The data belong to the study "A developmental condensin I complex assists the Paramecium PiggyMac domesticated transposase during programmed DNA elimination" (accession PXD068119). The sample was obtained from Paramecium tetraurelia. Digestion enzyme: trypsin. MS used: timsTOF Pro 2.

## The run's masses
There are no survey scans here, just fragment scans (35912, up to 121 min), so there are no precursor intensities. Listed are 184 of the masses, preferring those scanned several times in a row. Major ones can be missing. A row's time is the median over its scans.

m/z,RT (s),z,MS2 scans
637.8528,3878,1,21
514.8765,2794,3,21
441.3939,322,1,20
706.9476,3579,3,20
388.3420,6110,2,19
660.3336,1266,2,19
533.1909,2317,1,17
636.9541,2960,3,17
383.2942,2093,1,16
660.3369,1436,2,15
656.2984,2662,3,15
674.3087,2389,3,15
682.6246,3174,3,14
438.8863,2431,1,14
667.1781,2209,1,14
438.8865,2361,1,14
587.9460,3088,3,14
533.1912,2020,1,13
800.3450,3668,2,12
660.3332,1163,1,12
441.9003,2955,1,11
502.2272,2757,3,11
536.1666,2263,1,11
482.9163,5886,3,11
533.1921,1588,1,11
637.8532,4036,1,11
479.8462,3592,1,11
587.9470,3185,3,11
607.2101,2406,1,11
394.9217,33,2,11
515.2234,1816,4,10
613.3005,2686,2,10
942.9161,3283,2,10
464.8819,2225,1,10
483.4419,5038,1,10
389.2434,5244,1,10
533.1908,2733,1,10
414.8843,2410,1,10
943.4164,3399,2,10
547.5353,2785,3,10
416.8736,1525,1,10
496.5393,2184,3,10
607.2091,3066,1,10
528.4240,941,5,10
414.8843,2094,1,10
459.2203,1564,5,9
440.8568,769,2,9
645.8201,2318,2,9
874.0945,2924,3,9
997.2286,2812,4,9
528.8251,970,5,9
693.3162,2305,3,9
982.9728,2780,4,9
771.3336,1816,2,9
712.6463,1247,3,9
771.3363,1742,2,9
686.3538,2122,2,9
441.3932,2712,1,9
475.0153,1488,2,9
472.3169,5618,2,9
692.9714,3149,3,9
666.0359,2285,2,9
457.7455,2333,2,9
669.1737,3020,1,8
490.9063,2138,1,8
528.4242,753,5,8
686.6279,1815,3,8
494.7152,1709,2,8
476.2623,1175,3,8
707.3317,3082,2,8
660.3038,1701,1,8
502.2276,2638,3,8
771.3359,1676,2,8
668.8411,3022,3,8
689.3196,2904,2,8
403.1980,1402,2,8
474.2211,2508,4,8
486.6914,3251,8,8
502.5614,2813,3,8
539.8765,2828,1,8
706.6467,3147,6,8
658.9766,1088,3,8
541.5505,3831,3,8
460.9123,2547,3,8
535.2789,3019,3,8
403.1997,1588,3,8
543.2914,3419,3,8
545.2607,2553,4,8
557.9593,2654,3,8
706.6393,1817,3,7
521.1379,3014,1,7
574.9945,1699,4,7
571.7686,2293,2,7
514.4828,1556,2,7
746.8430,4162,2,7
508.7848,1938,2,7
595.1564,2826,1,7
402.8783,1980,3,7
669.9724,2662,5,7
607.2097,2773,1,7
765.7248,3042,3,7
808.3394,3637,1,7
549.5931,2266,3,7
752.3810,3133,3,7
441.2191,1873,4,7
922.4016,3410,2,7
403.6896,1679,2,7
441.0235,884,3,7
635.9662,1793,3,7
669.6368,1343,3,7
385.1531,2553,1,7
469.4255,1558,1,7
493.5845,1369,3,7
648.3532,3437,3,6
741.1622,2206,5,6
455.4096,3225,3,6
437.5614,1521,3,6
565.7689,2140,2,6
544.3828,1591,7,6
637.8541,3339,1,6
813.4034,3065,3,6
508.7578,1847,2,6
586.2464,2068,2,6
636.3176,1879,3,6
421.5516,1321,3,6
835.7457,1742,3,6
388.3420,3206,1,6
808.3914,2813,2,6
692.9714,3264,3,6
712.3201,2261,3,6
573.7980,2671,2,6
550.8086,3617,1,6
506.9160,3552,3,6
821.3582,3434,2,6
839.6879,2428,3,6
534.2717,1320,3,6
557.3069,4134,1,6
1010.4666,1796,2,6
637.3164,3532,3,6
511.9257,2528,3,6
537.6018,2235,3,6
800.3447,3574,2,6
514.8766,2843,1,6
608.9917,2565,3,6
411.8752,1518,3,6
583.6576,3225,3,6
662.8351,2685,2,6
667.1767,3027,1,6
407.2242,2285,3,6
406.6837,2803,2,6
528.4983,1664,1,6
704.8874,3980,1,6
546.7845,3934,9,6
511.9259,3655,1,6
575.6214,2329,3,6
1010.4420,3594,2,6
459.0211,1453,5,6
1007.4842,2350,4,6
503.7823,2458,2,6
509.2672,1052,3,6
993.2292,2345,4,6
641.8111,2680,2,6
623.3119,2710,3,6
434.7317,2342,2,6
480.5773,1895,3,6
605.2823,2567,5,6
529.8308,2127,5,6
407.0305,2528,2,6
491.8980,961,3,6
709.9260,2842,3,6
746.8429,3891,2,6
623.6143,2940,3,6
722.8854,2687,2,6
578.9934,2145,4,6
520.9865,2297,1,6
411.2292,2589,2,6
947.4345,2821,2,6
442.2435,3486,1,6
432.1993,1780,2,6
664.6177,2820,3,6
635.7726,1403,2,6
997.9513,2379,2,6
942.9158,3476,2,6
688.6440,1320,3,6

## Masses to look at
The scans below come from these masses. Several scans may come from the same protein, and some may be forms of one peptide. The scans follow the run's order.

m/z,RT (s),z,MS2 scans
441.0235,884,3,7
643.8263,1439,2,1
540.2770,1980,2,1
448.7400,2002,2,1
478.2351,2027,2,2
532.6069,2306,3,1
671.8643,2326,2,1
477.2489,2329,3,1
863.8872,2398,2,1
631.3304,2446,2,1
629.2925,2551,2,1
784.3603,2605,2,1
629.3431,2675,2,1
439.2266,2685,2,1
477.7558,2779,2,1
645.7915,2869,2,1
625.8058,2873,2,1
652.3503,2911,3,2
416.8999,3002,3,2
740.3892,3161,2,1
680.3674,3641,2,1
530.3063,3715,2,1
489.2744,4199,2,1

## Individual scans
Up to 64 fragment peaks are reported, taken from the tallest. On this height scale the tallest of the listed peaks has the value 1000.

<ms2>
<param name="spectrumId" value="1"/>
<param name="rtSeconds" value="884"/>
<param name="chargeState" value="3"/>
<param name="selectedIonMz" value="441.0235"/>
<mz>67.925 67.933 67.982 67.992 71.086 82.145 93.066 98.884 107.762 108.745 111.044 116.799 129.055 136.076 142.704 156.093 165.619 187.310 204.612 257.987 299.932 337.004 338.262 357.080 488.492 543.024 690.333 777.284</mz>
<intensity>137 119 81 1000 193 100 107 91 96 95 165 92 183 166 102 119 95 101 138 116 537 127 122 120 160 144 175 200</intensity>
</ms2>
Candidate sequences: unidentified

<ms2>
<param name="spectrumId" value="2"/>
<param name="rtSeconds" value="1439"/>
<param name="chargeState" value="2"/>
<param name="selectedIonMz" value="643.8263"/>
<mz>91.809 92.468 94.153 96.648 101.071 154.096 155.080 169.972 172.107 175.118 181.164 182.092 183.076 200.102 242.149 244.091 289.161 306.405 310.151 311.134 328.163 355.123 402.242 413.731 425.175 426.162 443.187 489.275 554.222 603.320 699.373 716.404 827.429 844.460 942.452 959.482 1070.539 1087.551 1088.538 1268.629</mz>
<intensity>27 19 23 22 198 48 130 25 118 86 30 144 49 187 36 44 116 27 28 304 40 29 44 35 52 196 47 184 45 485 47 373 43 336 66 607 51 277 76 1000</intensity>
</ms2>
Candidate sequences:
  QAQDQLNSLNR - confident
From: B box-type domain-containing protein (GSPATT00001192001, A0CW23)
What each peak is: y8+ (959.482), y5+ (603.320), y6+ (716.404), y7+ (844.460), b3-NH3+ (311.134), y9+ (1087.551), a1+ (101.071), b4-NH3+ (426.162), b2+ (200.102), y4+ (489.275), b2-H2O+ (182.092), a2+ (172.107), y2+ (289.161), y1+ (175.118), y8-NH3+ (942.452), b4-H2O+ (425.175), b2-NH3+ (183.076), y6-NH3+ (699.373), b4+ (443.187), b5-NH3+ (554.222), y3+ (402.242), internal QD (244.091), y7-NH3+ (827.429), b3+ (328.163), internal QL (242.149), y7-H2O++ (413.731), b3-H2O+ (310.151)

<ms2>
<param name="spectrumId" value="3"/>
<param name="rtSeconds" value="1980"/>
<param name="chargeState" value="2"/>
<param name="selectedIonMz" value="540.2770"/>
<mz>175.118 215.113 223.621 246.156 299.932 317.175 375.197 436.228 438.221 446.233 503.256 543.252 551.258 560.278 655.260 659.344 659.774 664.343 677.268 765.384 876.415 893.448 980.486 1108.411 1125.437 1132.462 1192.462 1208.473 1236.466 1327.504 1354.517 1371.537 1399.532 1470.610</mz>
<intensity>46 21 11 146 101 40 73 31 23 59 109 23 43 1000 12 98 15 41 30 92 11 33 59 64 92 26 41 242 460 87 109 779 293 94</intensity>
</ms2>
Candidate sequences:
  VSQTLDFNR - fairly confident
From: Chromo domain-containing protein (GSPATT00031771001, A0BSM2)
What each peak is: y6+ (765.384), y8+ (980.486), y1+ (175.118), y4+ (551.258), y5+ (664.343), y7+ (893.448), y3+ (436.228), y7-H2O++ (438.221), y7-NH3+ (876.415)

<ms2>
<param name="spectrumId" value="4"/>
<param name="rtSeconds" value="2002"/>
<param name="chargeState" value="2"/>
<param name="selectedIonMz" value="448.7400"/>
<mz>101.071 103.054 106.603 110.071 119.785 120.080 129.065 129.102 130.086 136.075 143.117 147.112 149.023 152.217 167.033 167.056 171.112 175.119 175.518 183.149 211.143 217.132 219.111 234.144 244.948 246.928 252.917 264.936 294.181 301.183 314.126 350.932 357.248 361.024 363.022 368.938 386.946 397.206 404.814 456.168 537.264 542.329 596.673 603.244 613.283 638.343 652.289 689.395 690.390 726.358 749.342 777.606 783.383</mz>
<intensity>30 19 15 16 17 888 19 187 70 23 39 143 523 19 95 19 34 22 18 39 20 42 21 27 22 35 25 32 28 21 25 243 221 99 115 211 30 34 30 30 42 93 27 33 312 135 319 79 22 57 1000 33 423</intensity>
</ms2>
Candidate sequences:
  LGITDYSK - confident
From: SHSP domain-containing protein (GSPATT00005655001, A0BV42)
What each peak is: y7+ (783.383), y5+ (613.283), y1-H2O+ (129.102), y1+ (147.112), y1-NH3+ (130.086), y6+ (726.358), a2+ (143.117), y3+ (397.206), b2+ (171.112), y2+ (234.144), Y immonium (136.075)

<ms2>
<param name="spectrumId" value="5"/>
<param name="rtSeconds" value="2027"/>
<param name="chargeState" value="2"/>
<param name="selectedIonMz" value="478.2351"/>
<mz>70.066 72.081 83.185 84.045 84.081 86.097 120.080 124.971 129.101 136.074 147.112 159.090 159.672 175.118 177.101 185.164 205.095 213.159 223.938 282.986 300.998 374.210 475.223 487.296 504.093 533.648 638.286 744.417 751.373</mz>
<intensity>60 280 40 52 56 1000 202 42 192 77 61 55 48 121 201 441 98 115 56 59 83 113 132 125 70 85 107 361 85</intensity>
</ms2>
Candidate sequences:
  GFLYANDR - leaning
From: SHSP domain-containing protein (GSPATT00005655001, A0BV42), if the peptide is right
What each peak is: L/I immonium (86.097), F immonium (120.080), a2+ (177.101), y4+ (475.223), y1+ (175.118), y5+ (638.286), b2+ (205.095), y6+ (751.373), Y immonium (136.074)

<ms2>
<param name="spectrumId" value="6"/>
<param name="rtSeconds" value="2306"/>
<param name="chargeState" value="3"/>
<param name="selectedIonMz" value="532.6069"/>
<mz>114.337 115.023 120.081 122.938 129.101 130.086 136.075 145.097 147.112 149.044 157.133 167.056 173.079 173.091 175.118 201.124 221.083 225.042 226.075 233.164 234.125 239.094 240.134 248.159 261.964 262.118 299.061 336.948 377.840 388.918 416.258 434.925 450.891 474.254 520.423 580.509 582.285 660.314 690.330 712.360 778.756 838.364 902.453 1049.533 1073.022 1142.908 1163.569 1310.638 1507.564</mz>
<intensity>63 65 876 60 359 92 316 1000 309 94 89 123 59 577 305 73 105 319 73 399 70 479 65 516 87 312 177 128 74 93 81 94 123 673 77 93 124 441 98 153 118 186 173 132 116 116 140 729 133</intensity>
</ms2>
Candidate sequences:
  TAIFNFNKGEPETK - confident
From: Uncharacterized protein (GSPATT00023059001, A0E3L9)
What each peak is: a2+ (145.097), F immonium (120.081), y11+ (1310.638), y4+ (474.254), b2+ (173.091), y2+ (248.159), y6+ (660.314), y1-H2O+ (129.101), internal FN (262.118), y1+ (147.112), y8+ (902.453), y12++ (712.360), y10+ (1163.569), y10++ (582.285), y1-NH3+ (130.086), internal FN-CO (234.125)

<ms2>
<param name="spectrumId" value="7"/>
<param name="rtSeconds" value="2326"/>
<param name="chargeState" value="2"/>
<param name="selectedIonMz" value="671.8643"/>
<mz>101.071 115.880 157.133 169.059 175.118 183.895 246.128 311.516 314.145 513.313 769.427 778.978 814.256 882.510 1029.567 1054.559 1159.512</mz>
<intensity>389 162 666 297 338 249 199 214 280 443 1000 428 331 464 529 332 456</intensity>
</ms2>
Candidate sequences:
  GQQFIQQPLQR - confident
From: Uncharacterized protein (GSPATT00016183001, A0DE74)
What each peak is: y6+ (769.427), y8+ (1029.567), y7+ (882.510), y4+ (513.313), Q immonium (101.071), y1+ (175.118), b2-NH3+ (169.059), b3+ (314.145)

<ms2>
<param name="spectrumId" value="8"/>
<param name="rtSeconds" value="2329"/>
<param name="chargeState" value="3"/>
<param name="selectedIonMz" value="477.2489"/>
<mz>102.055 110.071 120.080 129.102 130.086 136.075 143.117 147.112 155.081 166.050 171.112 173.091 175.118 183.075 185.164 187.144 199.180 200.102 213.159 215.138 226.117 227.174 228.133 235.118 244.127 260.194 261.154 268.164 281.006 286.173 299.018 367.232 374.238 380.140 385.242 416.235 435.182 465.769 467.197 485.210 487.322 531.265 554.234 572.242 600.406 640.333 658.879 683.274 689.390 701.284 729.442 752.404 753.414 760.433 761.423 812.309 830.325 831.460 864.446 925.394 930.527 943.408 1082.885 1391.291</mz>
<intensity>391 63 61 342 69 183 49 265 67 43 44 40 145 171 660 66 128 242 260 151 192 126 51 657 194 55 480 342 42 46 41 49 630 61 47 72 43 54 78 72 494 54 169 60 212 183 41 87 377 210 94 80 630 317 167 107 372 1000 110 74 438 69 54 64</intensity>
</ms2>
Candidate sequences:
  HPSYSEELLLNK - confident
From: Chromosome undetermined scaffold_1, whole genome shotgun sequence (GSPATT00000301001, Q6BG04)
What each peak is: b2+ (235.118), y3+ (374.238), y4+ (487.322), y2+ (261.154), E immonium (102.055), b7+ (830.325), y1-H2O+ (129.102), y1+ (147.112), y5+ (600.406), b6+ (701.284), y2-NH3+ (244.127), Y immonium (136.075), b5-H2O+ (554.234), b7-H2O+ (812.309), y6+ (729.442), b6-H2O+ (683.274), b4-H2O+ (467.197), b8-H2O+ (925.394), b4+ (485.210), y1-NH3+ (130.086), b8+ (943.408), H immonium (110.071), internal YSE (380.140), b5+ (572.242), internal PSYS (435.182)

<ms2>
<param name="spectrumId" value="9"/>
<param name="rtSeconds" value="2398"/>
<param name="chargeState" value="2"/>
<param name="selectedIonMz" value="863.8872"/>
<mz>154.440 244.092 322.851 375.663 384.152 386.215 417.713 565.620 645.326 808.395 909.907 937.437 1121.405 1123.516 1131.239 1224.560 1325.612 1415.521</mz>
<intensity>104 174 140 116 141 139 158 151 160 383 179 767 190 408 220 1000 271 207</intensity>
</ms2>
Candidate sequences:
  GTDQTTWEYEQNVR - fairly confident
From: Chromosome undetermined scaffold_1, whole genome shotgun sequence (GSPATT00000301001, Q6BG04)
What each peak is: y9+ (1224.560), y7+ (937.437), y8+ (1123.516), y6+ (808.395), y10+ (1325.612), internal DQ (244.092), y5+ (645.326), b4-H2O+ (384.152)

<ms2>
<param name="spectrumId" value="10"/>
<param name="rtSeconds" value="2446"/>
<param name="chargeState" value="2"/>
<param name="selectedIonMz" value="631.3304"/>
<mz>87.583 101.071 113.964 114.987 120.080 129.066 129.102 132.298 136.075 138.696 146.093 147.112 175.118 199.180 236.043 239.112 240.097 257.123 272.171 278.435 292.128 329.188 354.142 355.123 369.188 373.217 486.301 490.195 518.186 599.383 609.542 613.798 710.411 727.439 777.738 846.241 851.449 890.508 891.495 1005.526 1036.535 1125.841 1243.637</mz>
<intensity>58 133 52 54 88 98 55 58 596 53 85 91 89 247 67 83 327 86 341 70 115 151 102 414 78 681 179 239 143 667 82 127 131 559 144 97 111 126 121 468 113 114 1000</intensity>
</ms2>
Candidate sequences:
  QQDYQLITPR - confident
From: Chromosome undetermined scaffold_1, whole genome shotgun sequence (GSPATT00000301001, Q6BG04)
What each peak is: y3+ (373.217), y5+ (599.383), Y immonium (136.075), y6+ (727.439), y8+ (1005.526), b3-NH3+ (355.123), y2+ (272.171), b2-NH3+ (240.097), y4+ (486.301), b4-NH3+ (518.186), a1+ (101.071), y6-NH3+ (710.411), y7+ (890.508), internal YQ (292.128), b3-H2O+ (354.142), y1+ (175.118), b2+ (257.123), b2-H2O+ (239.112)

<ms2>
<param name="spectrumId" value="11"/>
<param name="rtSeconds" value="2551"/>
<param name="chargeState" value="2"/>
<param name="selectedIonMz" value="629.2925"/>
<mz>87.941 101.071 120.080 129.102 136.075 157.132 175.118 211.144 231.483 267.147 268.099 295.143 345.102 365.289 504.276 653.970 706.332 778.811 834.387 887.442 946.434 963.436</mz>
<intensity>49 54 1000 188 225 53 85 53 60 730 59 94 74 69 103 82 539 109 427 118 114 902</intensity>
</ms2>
Candidate sequences:
  FFEQSDLESR - confident
From: Exportin-2 central domain-containing protein (GSPATT00022186001, A0E150)
What each peak is: F immonium (120.080), y8+ (963.436), a2+ (267.147), y6+ (706.332), y7+ (834.387), y4+ (504.276), b2+ (295.143), y1+ (175.118), Q immonium (101.071)

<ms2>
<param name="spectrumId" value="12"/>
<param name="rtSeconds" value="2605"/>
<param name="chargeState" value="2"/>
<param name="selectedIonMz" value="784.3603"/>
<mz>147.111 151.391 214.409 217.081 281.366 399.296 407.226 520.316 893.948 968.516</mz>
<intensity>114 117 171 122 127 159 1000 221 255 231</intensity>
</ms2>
Candidate sequences:
  [Acetyl]-SSEEETQQSLPYK - leaning
From: dolichyl-diphosphooligosaccharide--protein glycotransferase (GSPATT00008559001, A0CMR3), if the peptide is right
What each peak is: y3+ (407.226), y4+ (520.316), b2+ (217.081), y1+ (147.111)

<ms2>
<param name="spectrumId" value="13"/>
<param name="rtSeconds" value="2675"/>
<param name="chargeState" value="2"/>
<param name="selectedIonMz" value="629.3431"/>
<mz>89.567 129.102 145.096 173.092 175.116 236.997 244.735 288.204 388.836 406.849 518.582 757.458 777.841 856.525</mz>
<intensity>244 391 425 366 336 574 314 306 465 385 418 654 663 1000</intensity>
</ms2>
Candidate sequences:
  TANDVNEIIIR - confident
From: Uncharacterized protein (GSPATT00034297001, A0C203)
What each peak is: y7+ (856.525), y6+ (757.458), a2+ (145.096), b2+ (173.092), y1+ (175.116), y2+ (288.204)

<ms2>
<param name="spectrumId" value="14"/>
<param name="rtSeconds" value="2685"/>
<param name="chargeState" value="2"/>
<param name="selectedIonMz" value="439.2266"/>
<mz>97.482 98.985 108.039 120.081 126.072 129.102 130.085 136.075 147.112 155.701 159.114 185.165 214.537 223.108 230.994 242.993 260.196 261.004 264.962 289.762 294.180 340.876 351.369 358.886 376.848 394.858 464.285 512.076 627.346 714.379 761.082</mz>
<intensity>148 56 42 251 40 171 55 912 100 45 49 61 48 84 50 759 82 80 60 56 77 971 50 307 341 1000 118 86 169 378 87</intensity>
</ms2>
Candidate sequences:
  YSYGIFK - fairly confident
From: Alpha-1,4 glucan phosphorylase (GSPATT00004926001, A0BJ36)
What each peak is: Y immonium (136.075), y6+ (714.379), F immonium (120.081), y1-H2O+ (129.102), y5+ (627.346), y4+ (464.285), y1+ (147.112), a2+ (223.108), y2+ (294.180), y1-NH3+ (130.085)

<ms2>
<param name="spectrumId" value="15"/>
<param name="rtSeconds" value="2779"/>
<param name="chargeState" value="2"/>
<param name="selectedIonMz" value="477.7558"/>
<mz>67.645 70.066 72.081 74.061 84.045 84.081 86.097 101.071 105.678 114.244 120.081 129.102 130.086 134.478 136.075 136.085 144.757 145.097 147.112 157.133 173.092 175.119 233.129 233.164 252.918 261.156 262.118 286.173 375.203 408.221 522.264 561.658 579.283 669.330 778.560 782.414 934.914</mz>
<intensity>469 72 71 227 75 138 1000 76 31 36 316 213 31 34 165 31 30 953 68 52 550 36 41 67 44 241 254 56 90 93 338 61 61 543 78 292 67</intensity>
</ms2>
Compared with scan 6, the neutral mass is about 641.30 Da lighter. Recurring here: that scan's b2+ and y1+. Shifted by that mass: scan 6's y8+ to 261.156 (y2+ here), y10+ to 522.264 (y4+ here), y11+ to 669.330 (y5+ here).
Candidate sequences:
  TAIFNFNK - confident
From: Uncharacterized protein (GSPATT00023059001, A0E3L9)
What each peak is: L/I immonium (86.097), a2+ (145.097), b2+ (173.092), y5+ (669.330), y4+ (522.264), F immonium (120.081), y6+ (782.414), internal FN (262.118), y2+ (261.156), a1+ (74.061), y1-H2O+ (129.102), K-NH3 immonium (84.081), y3+ (408.221), internal IFN (375.203), y1+ (147.112), b3+ (286.173), y1-NH3+ (130.086)

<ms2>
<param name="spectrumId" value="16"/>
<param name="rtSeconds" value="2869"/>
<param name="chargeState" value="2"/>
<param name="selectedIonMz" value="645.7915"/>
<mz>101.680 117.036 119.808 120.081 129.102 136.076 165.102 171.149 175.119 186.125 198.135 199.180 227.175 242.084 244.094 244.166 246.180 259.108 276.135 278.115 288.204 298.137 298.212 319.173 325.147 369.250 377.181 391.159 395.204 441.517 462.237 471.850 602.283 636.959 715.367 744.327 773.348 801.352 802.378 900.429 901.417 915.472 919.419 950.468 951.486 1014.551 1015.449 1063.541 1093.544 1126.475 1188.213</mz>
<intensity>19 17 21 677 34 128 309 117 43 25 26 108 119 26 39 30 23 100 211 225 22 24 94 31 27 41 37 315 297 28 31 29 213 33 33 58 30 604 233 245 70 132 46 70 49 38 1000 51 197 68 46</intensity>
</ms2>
Candidate sequences: not identified

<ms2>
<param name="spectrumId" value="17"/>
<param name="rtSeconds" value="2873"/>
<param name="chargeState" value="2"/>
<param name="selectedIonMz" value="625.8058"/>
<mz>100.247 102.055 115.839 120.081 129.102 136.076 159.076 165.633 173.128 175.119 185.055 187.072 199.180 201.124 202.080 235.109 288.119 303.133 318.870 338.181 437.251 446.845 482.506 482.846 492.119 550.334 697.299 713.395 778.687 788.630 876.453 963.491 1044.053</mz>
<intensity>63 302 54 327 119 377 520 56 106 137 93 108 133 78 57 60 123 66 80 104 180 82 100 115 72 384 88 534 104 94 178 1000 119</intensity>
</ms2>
Candidate sequences:
  TGESYYLVYR - confident
From: RanBD1 domain-containing protein (GSPATT00008314001, A0CM18)
What each peak is: y7+ (963.491), y5+ (713.395), b2+ (159.076), y4+ (550.334), Y immonium (136.076), E immonium (102.055), y3+ (437.251), y6+ (876.453), y1+ (175.119), b3+ (288.119), internal GE (187.072), y2+ (338.181)

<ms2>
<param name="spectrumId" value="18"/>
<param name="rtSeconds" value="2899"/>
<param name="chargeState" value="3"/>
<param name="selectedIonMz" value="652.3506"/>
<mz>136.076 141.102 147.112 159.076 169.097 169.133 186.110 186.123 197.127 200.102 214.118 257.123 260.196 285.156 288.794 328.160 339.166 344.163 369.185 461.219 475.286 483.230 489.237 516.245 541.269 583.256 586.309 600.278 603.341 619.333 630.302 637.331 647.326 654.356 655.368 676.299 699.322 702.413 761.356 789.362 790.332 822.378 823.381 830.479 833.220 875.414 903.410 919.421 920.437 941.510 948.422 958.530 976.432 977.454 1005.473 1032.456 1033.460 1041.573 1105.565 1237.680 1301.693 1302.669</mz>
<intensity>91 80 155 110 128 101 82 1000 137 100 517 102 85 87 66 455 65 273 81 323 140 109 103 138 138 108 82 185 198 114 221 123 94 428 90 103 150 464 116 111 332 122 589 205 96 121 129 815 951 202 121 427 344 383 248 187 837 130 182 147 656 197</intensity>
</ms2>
Candidate sequences:
  NVAQQLPVM[Oxidation]QQVQQSLK - confident
From: Chromosome undetermined scaffold_1, whole genome shotgun sequence (GSPATT00000301001, Q6BG04)
What each peak is: a2+ (186.123), y11+ (1301.693), b2+ (214.118), y6+ (702.413), internal AQQ (328.160), b6+ (654.356), y8+ (958.530), internal PVM[Oxidation] (344.163), y7+ (830.479), y8-NH3+ (941.510), y5+ (603.341), internal PVM[Oxidation]QQ (600.278), y9+ (1105.565), y1+ (147.112), y11-CH4SO+ (1237.680), y4+ (475.286), b5+ (541.269), y9-CH4SO+ (1041.573), b6-NH3+ (637.331), b3+ (285.156), y2+ (260.196)

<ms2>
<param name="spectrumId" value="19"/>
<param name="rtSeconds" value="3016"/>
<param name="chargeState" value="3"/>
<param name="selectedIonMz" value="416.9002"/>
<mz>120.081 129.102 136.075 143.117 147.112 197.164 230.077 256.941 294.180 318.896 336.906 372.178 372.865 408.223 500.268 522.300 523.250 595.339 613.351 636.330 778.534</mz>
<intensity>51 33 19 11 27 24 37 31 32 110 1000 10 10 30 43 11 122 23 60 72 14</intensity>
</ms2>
Candidate sequences:
  KLEELIDNFK - confident
From: B box-type domain-containing protein (GSPATT00001192001, A0CW23)
What each peak is: y4+ (523.250), y5+ (636.330), b5+ (613.351), F immonium (120.081), b4+ (500.268), y1-H2O+ (129.102), y2+ (294.180), y3+ (408.223), y1+ (147.112), b5-H2O+ (595.339), internal LEE (372.178)

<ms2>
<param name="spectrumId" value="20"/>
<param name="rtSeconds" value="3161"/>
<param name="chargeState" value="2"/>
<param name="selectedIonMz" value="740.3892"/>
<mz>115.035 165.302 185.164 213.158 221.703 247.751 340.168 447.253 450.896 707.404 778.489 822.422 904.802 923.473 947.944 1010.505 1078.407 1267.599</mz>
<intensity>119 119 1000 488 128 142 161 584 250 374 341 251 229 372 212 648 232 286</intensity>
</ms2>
Candidate sequences:
  VIEQSTDFLSNVK - confident
From: SART-1 family protein (GSPATT00016955001, A0DHQ1)
What each peak is: a2+ (185.164), y9+ (1010.505), y4+ (447.253), b2+ (213.158), y6+ (707.404), y8+ (923.473), y11+ (1267.599), y7+ (822.422)

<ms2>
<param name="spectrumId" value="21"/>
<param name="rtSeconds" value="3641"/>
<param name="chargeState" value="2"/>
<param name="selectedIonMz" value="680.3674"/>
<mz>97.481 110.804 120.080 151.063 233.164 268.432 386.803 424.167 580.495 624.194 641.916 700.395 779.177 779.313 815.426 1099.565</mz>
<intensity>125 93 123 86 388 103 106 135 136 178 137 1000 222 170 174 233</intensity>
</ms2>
Candidate sequences:
  FLANVDPVDTIR - fairly confident
From: Glucose-6-phosphate isomerase (GSPATT00011294001, A0CXZ5)
What each peak is: y6+ (700.395), a2+ (233.164), y10+ (1099.565), y7+ (815.426), F immonium (120.080)

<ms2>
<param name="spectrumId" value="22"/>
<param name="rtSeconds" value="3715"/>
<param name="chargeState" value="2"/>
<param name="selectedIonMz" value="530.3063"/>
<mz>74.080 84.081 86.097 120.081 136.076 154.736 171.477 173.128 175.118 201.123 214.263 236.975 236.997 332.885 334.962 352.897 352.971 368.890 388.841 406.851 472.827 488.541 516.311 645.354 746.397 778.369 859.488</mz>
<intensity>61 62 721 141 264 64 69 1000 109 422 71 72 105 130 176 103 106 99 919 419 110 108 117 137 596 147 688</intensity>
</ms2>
Candidate sequences:
  SIITELVER - fairly confident
From: E3 ubiquitin protein ligase (GSPATT00026838001, A0EGS3)
What each peak is: a2+ (173.128), L/I immonium (86.097), y7+ (859.488), y6+ (746.397), b2+ (201.123), y5+ (645.354), y4+ (516.311), y1+ (175.118)

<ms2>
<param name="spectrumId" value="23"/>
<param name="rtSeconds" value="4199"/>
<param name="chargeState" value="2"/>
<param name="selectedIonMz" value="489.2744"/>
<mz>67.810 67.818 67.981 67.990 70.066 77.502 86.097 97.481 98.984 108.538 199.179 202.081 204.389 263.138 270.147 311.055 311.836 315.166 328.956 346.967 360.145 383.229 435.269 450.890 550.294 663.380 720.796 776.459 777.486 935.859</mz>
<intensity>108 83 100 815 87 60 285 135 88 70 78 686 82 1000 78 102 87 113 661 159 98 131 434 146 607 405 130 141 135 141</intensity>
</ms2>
Candidate sequences:
  SNLIDFLR - confident
From: TFIIF beta subunit HTH domain-containing protein (GSPATT00008734001, A0CNC5)
What each peak is: b2+ (202.081), y4+ (550.294), y3+ (435.269), y5+ (663.380), L/I immonium (86.097), y6+ (776.459), b3+ (315.166)

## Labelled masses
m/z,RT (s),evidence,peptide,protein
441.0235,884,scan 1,unknown,-
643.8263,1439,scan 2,QAQDQLNSLNR,B box-type domain-containing protein (A0CW23)
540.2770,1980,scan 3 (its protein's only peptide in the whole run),VSQTLDFNR,Chromo domain-containing protein (A0BSM2) (rests on one peptide)
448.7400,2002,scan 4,LGITDYSK,SHSP domain-containing protein (A0BV42)
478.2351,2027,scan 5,GFLYANDR (uncertain),"SHSP domain-containing protein (A0BV42), if the peptide is right"
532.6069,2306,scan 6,TAIFNFNKGEPETK,Uncharacterized protein (A0E3L9)
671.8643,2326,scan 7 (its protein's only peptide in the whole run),GQQFIQQPLQR,Uncharacterized protein (A0DE74) (rests on one peptide)
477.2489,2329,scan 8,HPSYSEELLLNK,"Chromosome undetermined scaffold_1, whole genome shotgun sequence (Q6BG04)"
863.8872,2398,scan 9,GTDQTTWEYEQNVR,"Chromosome undetermined scaffold_1, whole genome shotgun sequence (Q6BG04)"
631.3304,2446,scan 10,QQDYQLITPR,"Chromosome undetermined scaffold_1, whole genome shotgun sequence (Q6BG04)"
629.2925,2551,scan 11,FFEQSDLESR,Exportin-2 central domain-containing protein (A0E150)
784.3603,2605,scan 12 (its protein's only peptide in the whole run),[Acetyl]-SSEEETQQSLPYK (uncertain),"dolichyl-diphosphooligosaccharide--protein glycotransferase (A0CMR3), if the peptide is right (rests on one peptide)"
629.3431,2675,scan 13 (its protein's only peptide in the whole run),TANDVNEIIIR,Uncharacterized protein (A0C203) (rests on one peptide)
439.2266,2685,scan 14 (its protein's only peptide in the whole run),YSYGIFK,"Alpha-1,4 glucan phosphorylase (A0BJ36) (rests on one peptide)"
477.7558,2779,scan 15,TAIFNFNK,Uncharacterized protein (A0E3L9)
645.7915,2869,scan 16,unknown,-
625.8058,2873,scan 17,TGESYYLVYR,RanBD1 domain-containing protein (A0CM18)
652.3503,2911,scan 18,NVAQQLPVM[Oxidation]QQVQQSLK,"Chromosome undetermined scaffold_1, whole genome shotgun sequence (Q6BG04)"
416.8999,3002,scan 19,KLEELIDNFK,B box-type domain-containing protein (A0CW23)
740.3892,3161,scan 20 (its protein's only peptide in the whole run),VIEQSTDFLSNVK,SART-1 family protein (A0DHQ1) (rests on one peptide)
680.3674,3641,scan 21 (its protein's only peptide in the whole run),FLANVDPVDTIR,Glucose-6-phosphate isomerase (A0CXZ5) (rests on one peptide)
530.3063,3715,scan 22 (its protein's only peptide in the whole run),SIITELVER,E3 ubiquitin protein ligase (A0EGS3) (rests on one peptide)
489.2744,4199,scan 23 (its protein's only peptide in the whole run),SNLIDFLR,TFIIF beta subunit HTH domain-containing protein (A0CNC5) (rests on one peptide)

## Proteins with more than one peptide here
- Scans 2 and 19: 2 peptides of B box-type domain-containing protein (GSPATT00001192001, A0CW23). These scans cover residues 186-196 and 342-351 of its 427 residues.
- Scans 6 and 15: 2 peptides of Uncharacterized protein (GSPATT00023059001, A0E3L9). These scans cover residues 247-260 of its 373 residues.
- Scans 8, 9, 10 and 18: 4 peptides of Chromosome undetermined scaffold_1, whole genome shotgun sequence (GSPATT00000301001, Q6BG04). These scans cover residues 6-15, 38-51 and 75-103 of its 333 residues.